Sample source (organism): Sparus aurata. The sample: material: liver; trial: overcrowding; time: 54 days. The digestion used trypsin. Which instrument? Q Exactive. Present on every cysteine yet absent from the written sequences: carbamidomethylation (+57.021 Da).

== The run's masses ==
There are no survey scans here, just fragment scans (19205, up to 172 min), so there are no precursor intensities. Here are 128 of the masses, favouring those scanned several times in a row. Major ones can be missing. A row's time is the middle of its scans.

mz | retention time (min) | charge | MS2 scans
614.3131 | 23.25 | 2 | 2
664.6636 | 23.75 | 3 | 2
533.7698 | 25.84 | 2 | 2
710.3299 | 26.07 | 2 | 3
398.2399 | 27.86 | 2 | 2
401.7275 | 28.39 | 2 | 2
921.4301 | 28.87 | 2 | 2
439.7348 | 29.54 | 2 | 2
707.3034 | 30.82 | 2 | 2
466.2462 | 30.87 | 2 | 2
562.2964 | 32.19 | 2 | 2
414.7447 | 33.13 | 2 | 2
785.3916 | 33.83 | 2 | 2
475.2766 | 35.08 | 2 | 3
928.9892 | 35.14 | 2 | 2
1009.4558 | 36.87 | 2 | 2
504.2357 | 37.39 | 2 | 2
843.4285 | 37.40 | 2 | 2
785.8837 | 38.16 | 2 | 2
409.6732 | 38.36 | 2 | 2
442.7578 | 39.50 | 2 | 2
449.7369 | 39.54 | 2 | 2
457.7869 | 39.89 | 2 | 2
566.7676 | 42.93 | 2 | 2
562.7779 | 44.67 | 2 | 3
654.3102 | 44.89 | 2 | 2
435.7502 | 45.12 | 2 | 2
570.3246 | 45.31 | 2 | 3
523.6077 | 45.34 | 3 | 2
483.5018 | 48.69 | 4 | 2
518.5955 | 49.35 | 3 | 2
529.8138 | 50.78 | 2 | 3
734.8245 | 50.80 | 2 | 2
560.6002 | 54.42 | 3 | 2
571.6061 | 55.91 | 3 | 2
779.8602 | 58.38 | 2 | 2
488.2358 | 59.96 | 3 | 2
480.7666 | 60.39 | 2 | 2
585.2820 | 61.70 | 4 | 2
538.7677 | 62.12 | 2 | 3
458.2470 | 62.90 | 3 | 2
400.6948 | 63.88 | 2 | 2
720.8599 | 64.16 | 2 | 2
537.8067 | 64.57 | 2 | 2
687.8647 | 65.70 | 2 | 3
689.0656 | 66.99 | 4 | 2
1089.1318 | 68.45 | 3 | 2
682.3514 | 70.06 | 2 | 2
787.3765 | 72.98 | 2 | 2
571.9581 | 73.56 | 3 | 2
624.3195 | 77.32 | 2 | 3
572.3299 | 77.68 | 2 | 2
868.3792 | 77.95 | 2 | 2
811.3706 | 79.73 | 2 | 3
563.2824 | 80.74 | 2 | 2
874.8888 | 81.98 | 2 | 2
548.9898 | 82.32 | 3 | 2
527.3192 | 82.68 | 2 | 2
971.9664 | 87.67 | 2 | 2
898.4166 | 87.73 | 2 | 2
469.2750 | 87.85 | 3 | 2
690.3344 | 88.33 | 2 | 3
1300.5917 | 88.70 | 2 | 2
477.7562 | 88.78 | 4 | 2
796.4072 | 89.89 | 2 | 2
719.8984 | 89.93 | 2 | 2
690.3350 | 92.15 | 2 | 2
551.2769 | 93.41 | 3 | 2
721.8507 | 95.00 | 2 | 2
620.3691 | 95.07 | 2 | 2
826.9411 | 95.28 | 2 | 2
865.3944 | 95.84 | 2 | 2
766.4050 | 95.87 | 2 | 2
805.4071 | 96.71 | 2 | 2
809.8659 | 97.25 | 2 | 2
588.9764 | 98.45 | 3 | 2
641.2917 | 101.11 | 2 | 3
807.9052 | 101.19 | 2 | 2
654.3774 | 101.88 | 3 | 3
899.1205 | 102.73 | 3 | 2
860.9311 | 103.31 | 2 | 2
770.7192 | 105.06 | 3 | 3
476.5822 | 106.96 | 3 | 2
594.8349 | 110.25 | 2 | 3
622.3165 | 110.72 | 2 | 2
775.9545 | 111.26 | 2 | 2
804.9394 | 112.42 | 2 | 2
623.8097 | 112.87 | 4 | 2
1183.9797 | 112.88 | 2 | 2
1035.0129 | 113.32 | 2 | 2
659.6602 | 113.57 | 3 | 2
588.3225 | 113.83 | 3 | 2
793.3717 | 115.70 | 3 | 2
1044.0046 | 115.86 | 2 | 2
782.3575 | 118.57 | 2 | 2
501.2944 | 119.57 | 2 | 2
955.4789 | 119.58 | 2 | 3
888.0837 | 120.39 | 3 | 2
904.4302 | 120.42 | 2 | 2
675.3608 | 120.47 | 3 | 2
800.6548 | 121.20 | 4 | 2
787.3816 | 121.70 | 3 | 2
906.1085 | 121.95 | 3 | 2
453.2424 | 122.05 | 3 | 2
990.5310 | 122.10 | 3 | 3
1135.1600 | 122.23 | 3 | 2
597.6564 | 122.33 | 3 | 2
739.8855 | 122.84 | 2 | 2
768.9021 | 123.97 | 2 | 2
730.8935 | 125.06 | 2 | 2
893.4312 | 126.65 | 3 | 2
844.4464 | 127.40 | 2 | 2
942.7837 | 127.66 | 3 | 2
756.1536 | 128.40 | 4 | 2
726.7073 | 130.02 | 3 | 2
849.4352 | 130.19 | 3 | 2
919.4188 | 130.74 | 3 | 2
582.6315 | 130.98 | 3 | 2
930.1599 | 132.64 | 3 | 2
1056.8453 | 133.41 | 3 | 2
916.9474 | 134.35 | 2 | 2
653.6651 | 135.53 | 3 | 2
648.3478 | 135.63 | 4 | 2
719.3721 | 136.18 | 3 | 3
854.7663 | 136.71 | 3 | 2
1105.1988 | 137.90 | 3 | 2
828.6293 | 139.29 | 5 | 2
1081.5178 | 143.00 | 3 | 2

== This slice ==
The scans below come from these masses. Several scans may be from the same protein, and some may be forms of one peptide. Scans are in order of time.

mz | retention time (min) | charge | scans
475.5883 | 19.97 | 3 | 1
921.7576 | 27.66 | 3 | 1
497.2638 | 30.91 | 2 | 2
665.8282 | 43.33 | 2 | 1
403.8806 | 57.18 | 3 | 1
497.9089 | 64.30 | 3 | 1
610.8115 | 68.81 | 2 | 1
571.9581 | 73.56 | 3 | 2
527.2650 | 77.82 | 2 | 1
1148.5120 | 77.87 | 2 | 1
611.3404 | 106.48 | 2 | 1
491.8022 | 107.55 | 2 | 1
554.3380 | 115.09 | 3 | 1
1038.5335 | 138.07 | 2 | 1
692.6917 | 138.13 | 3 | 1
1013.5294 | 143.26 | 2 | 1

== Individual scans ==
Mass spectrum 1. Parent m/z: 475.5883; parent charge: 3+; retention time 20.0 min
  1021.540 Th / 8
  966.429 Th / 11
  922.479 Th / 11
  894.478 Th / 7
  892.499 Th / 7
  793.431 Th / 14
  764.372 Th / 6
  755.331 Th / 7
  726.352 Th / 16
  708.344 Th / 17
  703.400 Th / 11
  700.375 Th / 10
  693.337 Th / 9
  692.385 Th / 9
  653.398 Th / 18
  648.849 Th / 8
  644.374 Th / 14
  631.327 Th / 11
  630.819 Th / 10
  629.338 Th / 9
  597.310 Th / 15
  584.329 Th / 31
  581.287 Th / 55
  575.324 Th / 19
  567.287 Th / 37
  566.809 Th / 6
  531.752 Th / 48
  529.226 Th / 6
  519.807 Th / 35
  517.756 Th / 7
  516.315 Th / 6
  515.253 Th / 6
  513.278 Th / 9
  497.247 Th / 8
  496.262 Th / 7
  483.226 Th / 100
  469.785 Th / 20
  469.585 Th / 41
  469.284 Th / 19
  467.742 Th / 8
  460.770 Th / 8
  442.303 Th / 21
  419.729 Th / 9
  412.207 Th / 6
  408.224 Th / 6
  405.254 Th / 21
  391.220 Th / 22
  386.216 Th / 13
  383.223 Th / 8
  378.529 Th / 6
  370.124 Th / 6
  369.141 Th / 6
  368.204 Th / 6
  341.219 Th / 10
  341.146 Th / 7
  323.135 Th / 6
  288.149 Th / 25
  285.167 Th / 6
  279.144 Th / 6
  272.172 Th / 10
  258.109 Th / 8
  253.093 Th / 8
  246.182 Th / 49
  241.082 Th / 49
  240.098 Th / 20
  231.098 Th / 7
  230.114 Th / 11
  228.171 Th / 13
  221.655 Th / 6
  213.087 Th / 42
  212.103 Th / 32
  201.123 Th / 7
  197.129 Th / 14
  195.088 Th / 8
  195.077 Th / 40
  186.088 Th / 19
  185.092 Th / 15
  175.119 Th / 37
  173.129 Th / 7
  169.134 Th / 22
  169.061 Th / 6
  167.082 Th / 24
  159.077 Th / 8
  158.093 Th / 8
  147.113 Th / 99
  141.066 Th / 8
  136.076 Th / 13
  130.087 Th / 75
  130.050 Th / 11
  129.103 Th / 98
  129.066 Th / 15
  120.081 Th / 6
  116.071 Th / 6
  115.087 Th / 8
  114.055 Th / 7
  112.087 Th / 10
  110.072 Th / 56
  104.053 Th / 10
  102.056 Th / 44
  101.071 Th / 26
Assignment: QEETQRPNPVVK
Probability correct: 0.99
From: EH-domain containing 3 (EHD3, A0A671X5F6)
Labelled peaks:
a1 101.071
immonium E 102.056
immonium R-NH3 112.087
y1-H2O 129.103
y1-NH3 130.087
y1 147.113
internal PV-CO 169.134
y3++ 173.129
internal PV 197.129
internal PN 212.103
internal ET-H2O 213.087
y4++ 221.655
y2-H2O 228.171
a2 230.114
internal ET 231.098
b2-H2O 240.098
b2-NH3 241.082
y2 246.182
b2 258.109
internal QR 285.167
internal RPN 368.204
b3-H2O 369.141
b3-NH3 370.124
internal TQR 386.216
y7++ 405.254
internal PNPV 408.224
y4 442.303
y8-NH3++ 460.770
y8++ 469.284
p-H2O+++ 469.585
y8++ M+1 469.785
b8-H2O++ 483.226
internal QRPN 496.262
y9++ 519.807
b9-H2O++ 531.752
y10-H2O++ 575.324
b10-H2O++ 581.287
y10++ 584.329
b11-H2O++ 630.819
y11++ 648.849
y6 653.398
b6-NH3 755.331
b8-NH3 966.429

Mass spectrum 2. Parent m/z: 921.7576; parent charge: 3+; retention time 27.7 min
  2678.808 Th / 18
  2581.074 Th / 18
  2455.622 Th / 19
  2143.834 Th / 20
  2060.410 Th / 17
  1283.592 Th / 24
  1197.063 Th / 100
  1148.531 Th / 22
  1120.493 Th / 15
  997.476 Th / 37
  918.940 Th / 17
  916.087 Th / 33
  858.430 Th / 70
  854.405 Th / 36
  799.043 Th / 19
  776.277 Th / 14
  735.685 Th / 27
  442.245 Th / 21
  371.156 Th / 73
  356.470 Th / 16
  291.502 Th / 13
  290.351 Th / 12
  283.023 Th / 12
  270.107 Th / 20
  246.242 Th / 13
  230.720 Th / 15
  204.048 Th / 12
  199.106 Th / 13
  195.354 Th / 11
Assignment: TPGDPSSQSAQPVSETTGSRTEEATSR
Probability correct: 0.60
Alternative assignments: none of these (0.40)
From: Serrate, RNA effector molecule (SRRT, A0A671VFC3), if the peptide is right
Labelled peaks:
b2 199.106
internal PGD 270.107
b4 371.156
y16++ 854.405
p-NH3+++ 916.087
y19++ 997.476
y22++ 1148.531
y23++ 1197.063

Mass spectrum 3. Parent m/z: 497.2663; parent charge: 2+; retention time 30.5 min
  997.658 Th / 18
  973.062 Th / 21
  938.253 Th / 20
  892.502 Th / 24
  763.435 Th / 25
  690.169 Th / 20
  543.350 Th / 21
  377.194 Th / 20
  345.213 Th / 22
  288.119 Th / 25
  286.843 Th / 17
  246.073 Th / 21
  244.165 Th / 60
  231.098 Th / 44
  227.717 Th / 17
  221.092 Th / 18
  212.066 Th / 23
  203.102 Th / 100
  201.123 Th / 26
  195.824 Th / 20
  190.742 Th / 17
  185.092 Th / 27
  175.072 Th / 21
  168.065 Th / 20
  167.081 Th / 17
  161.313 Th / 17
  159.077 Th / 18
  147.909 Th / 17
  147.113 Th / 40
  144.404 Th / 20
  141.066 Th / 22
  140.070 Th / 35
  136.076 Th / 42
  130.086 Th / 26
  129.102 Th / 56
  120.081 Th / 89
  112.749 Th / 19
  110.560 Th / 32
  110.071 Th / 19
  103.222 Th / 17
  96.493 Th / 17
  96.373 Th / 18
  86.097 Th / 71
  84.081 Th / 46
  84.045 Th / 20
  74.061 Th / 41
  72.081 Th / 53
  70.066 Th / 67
Assignment: TEGYVVTPK
Probability correct: 0.99
From: Glutamine--tRNA ligase (QARS1, A0A671WX03)
Labelled peaks:
immonium P 70.066
immonium V 72.081
a1 74.061
immonium E-H2O 84.045
immonium K-NH3 84.081
y1-H2O 129.102
y1-NH3 130.086
immonium Y 136.076
y1 147.113
a2 203.102
b2 231.098
y2 244.165
b3 288.119
y3 345.213
y5 543.350
y7 763.435

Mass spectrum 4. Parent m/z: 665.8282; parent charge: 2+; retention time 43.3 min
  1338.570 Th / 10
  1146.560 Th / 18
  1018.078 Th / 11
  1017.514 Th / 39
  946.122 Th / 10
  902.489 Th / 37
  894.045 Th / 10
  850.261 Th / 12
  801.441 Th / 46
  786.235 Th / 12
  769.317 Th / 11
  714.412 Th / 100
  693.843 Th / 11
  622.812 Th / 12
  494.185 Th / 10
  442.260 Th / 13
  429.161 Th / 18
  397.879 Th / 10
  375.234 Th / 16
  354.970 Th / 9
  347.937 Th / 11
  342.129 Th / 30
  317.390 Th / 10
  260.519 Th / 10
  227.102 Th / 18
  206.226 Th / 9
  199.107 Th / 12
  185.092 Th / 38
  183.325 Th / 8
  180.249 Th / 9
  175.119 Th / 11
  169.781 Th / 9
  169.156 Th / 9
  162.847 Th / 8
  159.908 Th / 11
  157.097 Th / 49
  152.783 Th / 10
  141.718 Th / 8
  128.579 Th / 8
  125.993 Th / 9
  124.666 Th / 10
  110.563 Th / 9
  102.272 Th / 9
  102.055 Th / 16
Assignment: SPEDTSPIETVR
Probability correct: 0.99
From: a variant or close relative of Alpha-2-macroglobulin bait region domain-containing protein (LOC115568978, A0A671UBV1)
Labelled peaks:
immonium E 102.055
a2 157.097
y1 175.119
b2 185.092
internal PE-CO 199.107
internal PE 227.102
internal PED 342.129
y3 375.234
b4 429.161
y6 714.412
y7 801.441
y8 902.489
y9 1017.514
y10 1146.560

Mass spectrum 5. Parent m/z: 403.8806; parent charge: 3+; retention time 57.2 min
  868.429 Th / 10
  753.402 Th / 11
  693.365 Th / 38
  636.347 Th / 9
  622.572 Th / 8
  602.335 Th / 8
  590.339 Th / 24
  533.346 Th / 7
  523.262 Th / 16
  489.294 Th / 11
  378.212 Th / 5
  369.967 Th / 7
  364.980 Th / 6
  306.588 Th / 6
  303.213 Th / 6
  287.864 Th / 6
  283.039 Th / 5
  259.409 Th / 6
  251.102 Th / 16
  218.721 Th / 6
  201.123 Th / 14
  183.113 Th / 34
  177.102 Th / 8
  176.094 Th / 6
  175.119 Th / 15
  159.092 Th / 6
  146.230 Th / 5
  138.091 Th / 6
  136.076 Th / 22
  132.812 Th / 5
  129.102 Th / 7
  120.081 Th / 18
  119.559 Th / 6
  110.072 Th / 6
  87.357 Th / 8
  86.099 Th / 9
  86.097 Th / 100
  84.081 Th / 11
Assignment: EVLDYTWKR
Probability correct: 0.99
From: Protein disulfide-isomerase (LOC115582785, A0A671XF93)
Labelled peaks:
immonium K-NH3 84.081
immonium L/I 86.097
immonium Y 136.076
immonium W 159.092
y1 175.119
a2 201.123
y2 303.213
y3 489.294
y4 590.339
y5 753.402
y6 868.429

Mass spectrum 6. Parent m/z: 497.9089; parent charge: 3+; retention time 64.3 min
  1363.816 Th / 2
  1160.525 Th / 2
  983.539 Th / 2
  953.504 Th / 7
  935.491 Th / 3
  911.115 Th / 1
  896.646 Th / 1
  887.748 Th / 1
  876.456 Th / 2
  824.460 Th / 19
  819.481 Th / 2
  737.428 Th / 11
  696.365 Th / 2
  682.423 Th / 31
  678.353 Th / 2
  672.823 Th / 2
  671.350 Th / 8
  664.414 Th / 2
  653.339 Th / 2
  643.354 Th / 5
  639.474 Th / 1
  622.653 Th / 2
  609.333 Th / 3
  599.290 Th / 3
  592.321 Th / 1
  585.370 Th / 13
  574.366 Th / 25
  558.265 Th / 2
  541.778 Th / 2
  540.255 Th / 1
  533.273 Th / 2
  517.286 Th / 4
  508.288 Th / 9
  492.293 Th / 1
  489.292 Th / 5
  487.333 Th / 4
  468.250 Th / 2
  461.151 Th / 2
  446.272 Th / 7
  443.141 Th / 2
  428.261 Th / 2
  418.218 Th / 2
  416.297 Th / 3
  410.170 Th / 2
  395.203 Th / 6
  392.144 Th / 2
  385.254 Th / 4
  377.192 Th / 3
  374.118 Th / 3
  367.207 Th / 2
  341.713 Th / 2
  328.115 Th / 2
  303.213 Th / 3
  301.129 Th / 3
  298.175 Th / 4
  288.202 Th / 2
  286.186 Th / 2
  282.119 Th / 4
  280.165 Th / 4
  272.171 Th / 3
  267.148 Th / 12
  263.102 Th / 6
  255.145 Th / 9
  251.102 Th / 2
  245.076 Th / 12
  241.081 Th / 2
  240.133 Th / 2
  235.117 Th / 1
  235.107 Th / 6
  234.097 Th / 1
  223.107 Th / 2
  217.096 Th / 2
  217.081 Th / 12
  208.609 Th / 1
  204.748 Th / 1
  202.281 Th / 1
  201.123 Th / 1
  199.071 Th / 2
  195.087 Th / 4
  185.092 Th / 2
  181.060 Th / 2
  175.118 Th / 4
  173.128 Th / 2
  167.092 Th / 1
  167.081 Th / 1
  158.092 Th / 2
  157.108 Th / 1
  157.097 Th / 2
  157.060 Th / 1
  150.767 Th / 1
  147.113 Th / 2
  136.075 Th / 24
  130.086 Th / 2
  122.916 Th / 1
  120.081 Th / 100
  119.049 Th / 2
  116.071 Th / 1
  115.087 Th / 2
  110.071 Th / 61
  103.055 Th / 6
Assignment: FFDEESYSALRK
Probability correct: 0.99
From: Translocon-associated protein subunit delta (SSR4, A0A671XPW9)
Labelled peaks:
immonium F 120.081
y1-NH3 130.086
immonium Y 136.075
y1 147.113
internal ES-H2O 199.071
internal ES 217.081
internal SY-CO 223.107
internal FD-CO 235.107
internal DE 245.076
internal SY 251.102
internal FD 263.102
a2 267.148
y2-NH3 286.186
y2 303.213
internal DEE 374.118
internal FDE 392.144
b3 410.170
y3 416.297
internal SALR 428.261
internal DEES 461.151
y8-H2O++ 468.250
y4 487.333
y9++ 541.778
y5 574.366
y10++ 599.290
y11++ 672.823
y6 737.428
y7 824.460
y8-H2O 935.491
y8 953.504
Another precursor seems to contribute: HGSIIYHPSLLPR, 3+, precursor 497.28. Ions: y1 175.118, b2 195.087, y2 272.171, b3 282.119, y3 385.254, b4 395.203, b5 508.288, y5 585.370, b6 671.350, y6 682.423, y7 819.481

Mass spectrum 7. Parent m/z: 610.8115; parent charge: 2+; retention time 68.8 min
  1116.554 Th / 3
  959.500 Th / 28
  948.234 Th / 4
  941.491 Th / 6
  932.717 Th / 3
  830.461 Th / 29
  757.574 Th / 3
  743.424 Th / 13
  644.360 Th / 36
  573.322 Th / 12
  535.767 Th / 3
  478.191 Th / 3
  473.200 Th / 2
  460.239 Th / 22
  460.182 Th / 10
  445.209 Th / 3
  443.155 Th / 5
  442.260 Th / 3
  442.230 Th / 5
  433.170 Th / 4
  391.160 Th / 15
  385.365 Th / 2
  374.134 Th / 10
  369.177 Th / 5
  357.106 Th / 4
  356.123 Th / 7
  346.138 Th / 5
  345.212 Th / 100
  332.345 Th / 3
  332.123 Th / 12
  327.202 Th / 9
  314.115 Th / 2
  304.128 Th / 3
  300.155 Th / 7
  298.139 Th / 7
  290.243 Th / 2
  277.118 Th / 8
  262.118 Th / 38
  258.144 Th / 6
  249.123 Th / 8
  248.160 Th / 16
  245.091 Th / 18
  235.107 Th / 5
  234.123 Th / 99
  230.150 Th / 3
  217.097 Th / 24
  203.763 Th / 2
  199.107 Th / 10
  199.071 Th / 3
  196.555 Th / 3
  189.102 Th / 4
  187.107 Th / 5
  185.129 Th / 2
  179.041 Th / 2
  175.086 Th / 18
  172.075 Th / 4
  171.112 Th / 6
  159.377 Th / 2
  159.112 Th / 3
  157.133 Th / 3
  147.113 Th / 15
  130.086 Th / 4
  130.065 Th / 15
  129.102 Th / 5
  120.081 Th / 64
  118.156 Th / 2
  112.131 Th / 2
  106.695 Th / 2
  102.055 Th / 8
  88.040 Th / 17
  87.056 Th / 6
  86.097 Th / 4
Assignment: NFESVALDPTK
Probability correct: 0.99
From: Protein disulfide-isomerase (LOC115582785, A0A671XF93)
Labelled peaks:
immonium L/I 86.097
a1 87.056
immonium D 88.040
immonium E 102.055
immonium F 120.081
y1-H2O 129.102
y1-NH3 130.086
y1 147.113
internal AL-CO 157.133
internal SV-CO 159.112
internal VA 171.112
internal AL 185.129
internal SV 187.107
internal PT 199.107
y2-H2O 230.150
a2 234.123
b2-NH3 245.091
y2 248.160
internal FE-CO 249.123
internal SVA 258.144
b2 262.118
internal FE 277.118
internal ALD 300.155
y3-H2O 327.202
y3 345.212
b3-NH3 374.134
b3 391.160
y4-H2O 442.230
b4-H2O 460.182
y4 460.239
b4 478.191
y5 573.322
y6 644.360
y7 743.424
y8 830.461
y9-H2O 941.491
y9 959.500

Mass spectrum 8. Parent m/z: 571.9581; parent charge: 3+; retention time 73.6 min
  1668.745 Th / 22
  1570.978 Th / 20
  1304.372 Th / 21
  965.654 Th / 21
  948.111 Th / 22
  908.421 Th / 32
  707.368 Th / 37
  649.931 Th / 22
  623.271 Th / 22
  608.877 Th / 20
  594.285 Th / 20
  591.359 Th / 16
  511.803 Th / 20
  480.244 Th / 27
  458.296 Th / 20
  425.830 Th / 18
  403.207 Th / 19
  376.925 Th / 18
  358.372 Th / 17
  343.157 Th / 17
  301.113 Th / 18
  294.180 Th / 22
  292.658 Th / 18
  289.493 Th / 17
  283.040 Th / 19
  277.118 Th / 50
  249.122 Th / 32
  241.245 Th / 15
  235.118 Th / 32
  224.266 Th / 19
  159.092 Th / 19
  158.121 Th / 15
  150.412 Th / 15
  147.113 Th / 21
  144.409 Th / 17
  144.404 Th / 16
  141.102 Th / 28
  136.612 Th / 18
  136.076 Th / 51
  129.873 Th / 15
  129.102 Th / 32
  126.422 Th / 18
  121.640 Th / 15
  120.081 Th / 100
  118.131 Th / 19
Assignment: PAPHFEGTAVINGEFK
Probability correct: 0.90
From: thioredoxin-dependent peroxiredoxin (PRDX4, A0A671TQ81)
Labelled peaks:
immonium F 120.081
y1-H2O 129.102
a2 141.102
y1 147.113
y2 294.180
internal NGE 301.113
b4 403.207
y4 480.244
y5 594.285
y6 707.368
b9 908.421

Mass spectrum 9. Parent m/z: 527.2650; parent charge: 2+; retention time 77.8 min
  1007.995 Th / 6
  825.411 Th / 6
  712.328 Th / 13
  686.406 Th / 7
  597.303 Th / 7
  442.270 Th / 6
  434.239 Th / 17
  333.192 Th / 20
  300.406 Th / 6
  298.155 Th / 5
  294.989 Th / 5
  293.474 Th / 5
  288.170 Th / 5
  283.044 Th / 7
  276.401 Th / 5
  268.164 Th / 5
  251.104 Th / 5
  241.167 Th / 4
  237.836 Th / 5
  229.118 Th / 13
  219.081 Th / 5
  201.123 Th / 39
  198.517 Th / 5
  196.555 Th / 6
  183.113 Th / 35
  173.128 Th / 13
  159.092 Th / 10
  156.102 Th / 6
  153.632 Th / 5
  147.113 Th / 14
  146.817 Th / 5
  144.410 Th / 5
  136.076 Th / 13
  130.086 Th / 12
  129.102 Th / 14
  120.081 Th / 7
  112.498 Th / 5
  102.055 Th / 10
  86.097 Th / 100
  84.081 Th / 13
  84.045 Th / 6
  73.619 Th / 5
Compared with scan 5, this peptide measures about 156.10 Da lighter. Shifted by that mass: scan 5's y2 to 147.113 (y1 here), y3 to 333.192 (y2 here), y4 to 434.239 (y3 here), y5 to 597.303 (y4 here), y6 to 712.328 (y5 here).
Assignment: EVLDYTWK
Probability correct: 0.99
From: Protein disulfide-isomerase (LOC115582785, A0A671XF93)
Labelled peaks:
immonium E-H2O 84.045
immonium K-NH3 84.081
immonium L/I 86.097
a1 102.055
y1-H2O 129.102
y1-NH3 130.086
immonium Y 136.076
y1 147.113
immonium W 159.092
a2 201.123
b2 229.118
y2 333.192
y3 434.239
y4 597.303
y5 712.328
y6 825.411

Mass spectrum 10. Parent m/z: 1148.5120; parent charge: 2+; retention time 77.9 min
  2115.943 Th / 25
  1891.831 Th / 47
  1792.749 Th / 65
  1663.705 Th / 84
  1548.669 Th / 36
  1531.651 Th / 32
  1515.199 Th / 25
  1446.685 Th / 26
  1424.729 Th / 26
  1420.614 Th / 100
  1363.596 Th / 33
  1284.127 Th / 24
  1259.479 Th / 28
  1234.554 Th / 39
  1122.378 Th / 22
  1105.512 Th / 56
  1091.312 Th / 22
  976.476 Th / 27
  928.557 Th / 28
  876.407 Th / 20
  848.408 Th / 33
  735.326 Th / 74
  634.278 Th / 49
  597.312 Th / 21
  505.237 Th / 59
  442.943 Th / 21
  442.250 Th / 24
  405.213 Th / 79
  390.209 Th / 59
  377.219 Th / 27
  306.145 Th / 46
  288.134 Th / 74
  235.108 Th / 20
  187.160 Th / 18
Assignment: ASFVVEDQGEEEQLTEDQSR
Probability correct: 0.99
From: DDRGK domain-containing protein 1 (DDRGK1, A0A671U8C8)
Labelled peaks:
internal SF 235.108
b3-H2O 288.134
b3 306.145
a4 377.219
y3 390.209
b4 405.213
y4 505.237
y5 634.278
y6 735.326
y7 848.408
b8 876.407
y8 976.476
y9 1105.512
y10 1234.554
y11 1363.596
y12 1420.614
y13-NH3 1531.651
y13 1548.669
y14 1663.705
y15 1792.749

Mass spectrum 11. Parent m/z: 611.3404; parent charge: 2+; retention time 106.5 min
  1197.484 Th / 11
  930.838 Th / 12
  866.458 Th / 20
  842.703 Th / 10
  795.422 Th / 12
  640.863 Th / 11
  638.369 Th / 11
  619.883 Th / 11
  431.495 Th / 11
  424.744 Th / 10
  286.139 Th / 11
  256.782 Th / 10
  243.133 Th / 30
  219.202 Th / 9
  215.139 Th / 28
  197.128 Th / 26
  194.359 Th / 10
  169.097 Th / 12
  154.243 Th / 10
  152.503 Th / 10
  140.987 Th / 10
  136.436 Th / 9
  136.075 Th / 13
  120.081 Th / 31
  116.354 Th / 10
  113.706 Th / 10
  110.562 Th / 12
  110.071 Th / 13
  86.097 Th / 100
Assignment: ELIASLGDIYK
Probability correct: 0.75
Alternative assignments: none of these (0.25)
From: EH-domain containing 3 (EHD3, A0A671X5F6), if the peptide is right
Labelled peaks:
immonium L/I 86.097
immonium Y 136.075
a2 215.139
b2 243.133
internal LGD 286.139
y7 795.422
y8 866.458

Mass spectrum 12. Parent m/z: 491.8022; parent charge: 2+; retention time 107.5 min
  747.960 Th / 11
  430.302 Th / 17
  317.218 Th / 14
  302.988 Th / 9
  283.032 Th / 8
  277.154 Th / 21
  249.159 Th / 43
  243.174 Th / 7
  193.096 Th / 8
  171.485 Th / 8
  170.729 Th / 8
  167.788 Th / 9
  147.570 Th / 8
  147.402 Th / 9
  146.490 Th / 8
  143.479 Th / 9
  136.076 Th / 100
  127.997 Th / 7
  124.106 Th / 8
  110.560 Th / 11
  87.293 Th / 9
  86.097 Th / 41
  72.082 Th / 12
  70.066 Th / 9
Assignment: YLYILLGK
Probability correct: 0.90
From: Solute carrier family 2 member 2 (SLC2A2, A0A671YTL9)
Labelled peaks:
immonium L/I 86.097
immonium Y 136.076
a2 249.159
b2 277.154
y3 317.218
y4 430.302

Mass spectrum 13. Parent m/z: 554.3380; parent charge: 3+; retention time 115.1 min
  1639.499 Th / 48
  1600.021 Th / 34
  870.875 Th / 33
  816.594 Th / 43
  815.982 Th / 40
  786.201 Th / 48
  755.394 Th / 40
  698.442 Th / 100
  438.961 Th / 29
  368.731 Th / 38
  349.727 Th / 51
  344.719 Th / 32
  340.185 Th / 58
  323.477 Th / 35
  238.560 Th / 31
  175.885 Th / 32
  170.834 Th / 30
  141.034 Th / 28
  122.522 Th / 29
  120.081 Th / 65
Assignment: LLSHTGLQLPLEVLK
Probability correct: 0.45
Alternative assignments: none of these (0.55)
From: Peroxisomal sarcosine oxidase (PIPOX, A0A671X410), if the peptide is right
Labelled peaks:
y6++ 349.727
y6 698.442

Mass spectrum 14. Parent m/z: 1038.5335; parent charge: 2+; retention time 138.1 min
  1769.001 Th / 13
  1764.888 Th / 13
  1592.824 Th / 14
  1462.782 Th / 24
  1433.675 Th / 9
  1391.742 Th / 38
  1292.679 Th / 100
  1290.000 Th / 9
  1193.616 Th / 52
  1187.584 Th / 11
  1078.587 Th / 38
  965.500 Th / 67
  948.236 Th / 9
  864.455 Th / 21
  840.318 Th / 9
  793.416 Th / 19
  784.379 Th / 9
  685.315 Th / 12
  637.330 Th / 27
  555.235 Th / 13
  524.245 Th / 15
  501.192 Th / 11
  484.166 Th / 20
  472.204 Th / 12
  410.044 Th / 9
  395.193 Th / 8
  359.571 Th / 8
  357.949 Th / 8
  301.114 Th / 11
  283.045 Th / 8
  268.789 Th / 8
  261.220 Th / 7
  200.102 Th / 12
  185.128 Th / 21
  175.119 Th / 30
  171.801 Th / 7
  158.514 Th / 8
Assignment: LAQGDEAVVDITAGVLYADR
Probability correct: 0.99
From: Peroxisomal sarcosine oxidase (PIPOX, A0A671X410)
Labelled peaks:
y1 175.119
b2 185.128
internal AQ 200.102
internal QGD 301.114
y4 524.245
y5 637.330
b7 685.315
b8 784.379
y7 793.416
y8 864.455
y9 965.500
y10 1078.587
y11 1193.616
y12 1292.679
y13 1391.742
y14 1462.782

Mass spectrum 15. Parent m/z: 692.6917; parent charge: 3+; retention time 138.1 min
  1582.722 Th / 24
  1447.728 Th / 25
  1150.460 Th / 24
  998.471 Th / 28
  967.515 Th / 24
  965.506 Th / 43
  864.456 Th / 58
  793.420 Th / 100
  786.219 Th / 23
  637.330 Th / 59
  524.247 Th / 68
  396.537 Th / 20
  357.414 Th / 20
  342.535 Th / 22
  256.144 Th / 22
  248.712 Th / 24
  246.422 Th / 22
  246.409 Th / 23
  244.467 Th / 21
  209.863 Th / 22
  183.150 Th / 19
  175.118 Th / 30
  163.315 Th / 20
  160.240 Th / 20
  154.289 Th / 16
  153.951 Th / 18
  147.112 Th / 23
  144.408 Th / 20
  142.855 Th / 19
The same neutral mass as scan 14, at another charge and at about the same time. Recurring here: scan 14's y1, y4, y5, y7, y8 and y9.
Assignment: LAQGDEAVVDITAGVLYADR
Probability correct: 0.90
From: Peroxisomal sarcosine oxidase (PIPOX, A0A671X410)
Labelled peaks:
y1 175.118
y4 524.247
y5 637.330
y7 793.420
y8 864.456
y9 965.506
b10 998.471

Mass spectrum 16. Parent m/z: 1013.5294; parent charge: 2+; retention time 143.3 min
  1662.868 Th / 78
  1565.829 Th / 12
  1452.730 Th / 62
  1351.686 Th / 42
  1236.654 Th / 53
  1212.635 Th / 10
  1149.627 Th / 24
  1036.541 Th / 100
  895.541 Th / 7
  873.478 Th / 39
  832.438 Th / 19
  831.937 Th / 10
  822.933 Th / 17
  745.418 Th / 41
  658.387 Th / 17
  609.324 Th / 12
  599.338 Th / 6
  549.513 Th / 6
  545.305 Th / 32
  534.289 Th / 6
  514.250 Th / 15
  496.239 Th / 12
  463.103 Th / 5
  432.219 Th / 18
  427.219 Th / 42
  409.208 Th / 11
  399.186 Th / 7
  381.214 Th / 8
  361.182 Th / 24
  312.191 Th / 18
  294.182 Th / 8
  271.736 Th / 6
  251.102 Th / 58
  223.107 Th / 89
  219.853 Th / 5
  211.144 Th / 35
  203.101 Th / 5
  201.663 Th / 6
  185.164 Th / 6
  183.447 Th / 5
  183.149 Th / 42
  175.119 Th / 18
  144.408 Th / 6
Assignment: SYIPLTDSIYQSILAGER
Probability correct: 0.99
From: long-chain-fatty-acid--CoA ligase (SLC27A6, A0A671W167)
Labelled peaks:
y1 175.119
internal IP-CO 183.149
internal IP 211.144
a2 223.107
b2 251.102
internal PLT-H2O 294.182
internal PLT 312.191
y3 361.182
internal PLTD 427.219
y4 432.219
internal PLTDS 514.250
y5 545.305
y6 658.387
y7 745.418
y15-H2O++ 822.933
y15++ 831.937
y15++ M+1 832.438
y8 873.478
y9 1036.541
y10 1149.627
y11 1236.654
y12 1351.686
y13 1452.730
y15 1662.868

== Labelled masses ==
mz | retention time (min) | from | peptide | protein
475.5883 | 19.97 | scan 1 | QEETQRPNPVVK | EHD3
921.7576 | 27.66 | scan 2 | TPGDPSSQSAQPVSETTGSRTEEATSR (uncertain) | SRRT, if the peptide is right
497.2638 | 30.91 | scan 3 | TEGYVVTPK | QARS1
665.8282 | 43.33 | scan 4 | SPEDTSPIETVR | a variant or close relative of Alpha-2-macroglobulin bait region domain-containing protein (A0A671UBV1)
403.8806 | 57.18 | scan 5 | EVLDYTWKR | Protein disulfide-isomerase (A0A671XF93)
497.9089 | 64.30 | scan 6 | FFDEESYSALRK | SSR4
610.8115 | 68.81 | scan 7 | NFESVALDPTK | Protein disulfide-isomerase (A0A671XF93)
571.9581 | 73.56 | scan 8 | PAPHFEGTAVINGEFK | PRDX4
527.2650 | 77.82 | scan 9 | EVLDYTWK | Protein disulfide-isomerase (A0A671XF93)
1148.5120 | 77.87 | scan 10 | ASFVVEDQGEEEQLTEDQSR | DDRGK1
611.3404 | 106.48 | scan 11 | ELIASLGDIYK (uncertain) | EHD3, if the peptide is right
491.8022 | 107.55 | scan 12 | YLYILLGK | SLC2A2
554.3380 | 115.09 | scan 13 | LLSHTGLQLPLEVLK (only a guess) | PIPOX, if the peptide is right
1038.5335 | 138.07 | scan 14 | LAQGDEAVVDITAGVLYADR | PIPOX
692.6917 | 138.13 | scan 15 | LAQGDEAVVDITAGVLYADR | PIPOX
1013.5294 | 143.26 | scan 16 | SYIPLTDSIYQSILAGER | SLC27A6

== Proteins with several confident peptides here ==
- Scans 5, 7 and 9: 3 peptides of Protein disulfide-isomerase (LOC115582785, A0A671XF93). These scans cover residues 424-434 and 500-508 of its 604 residues.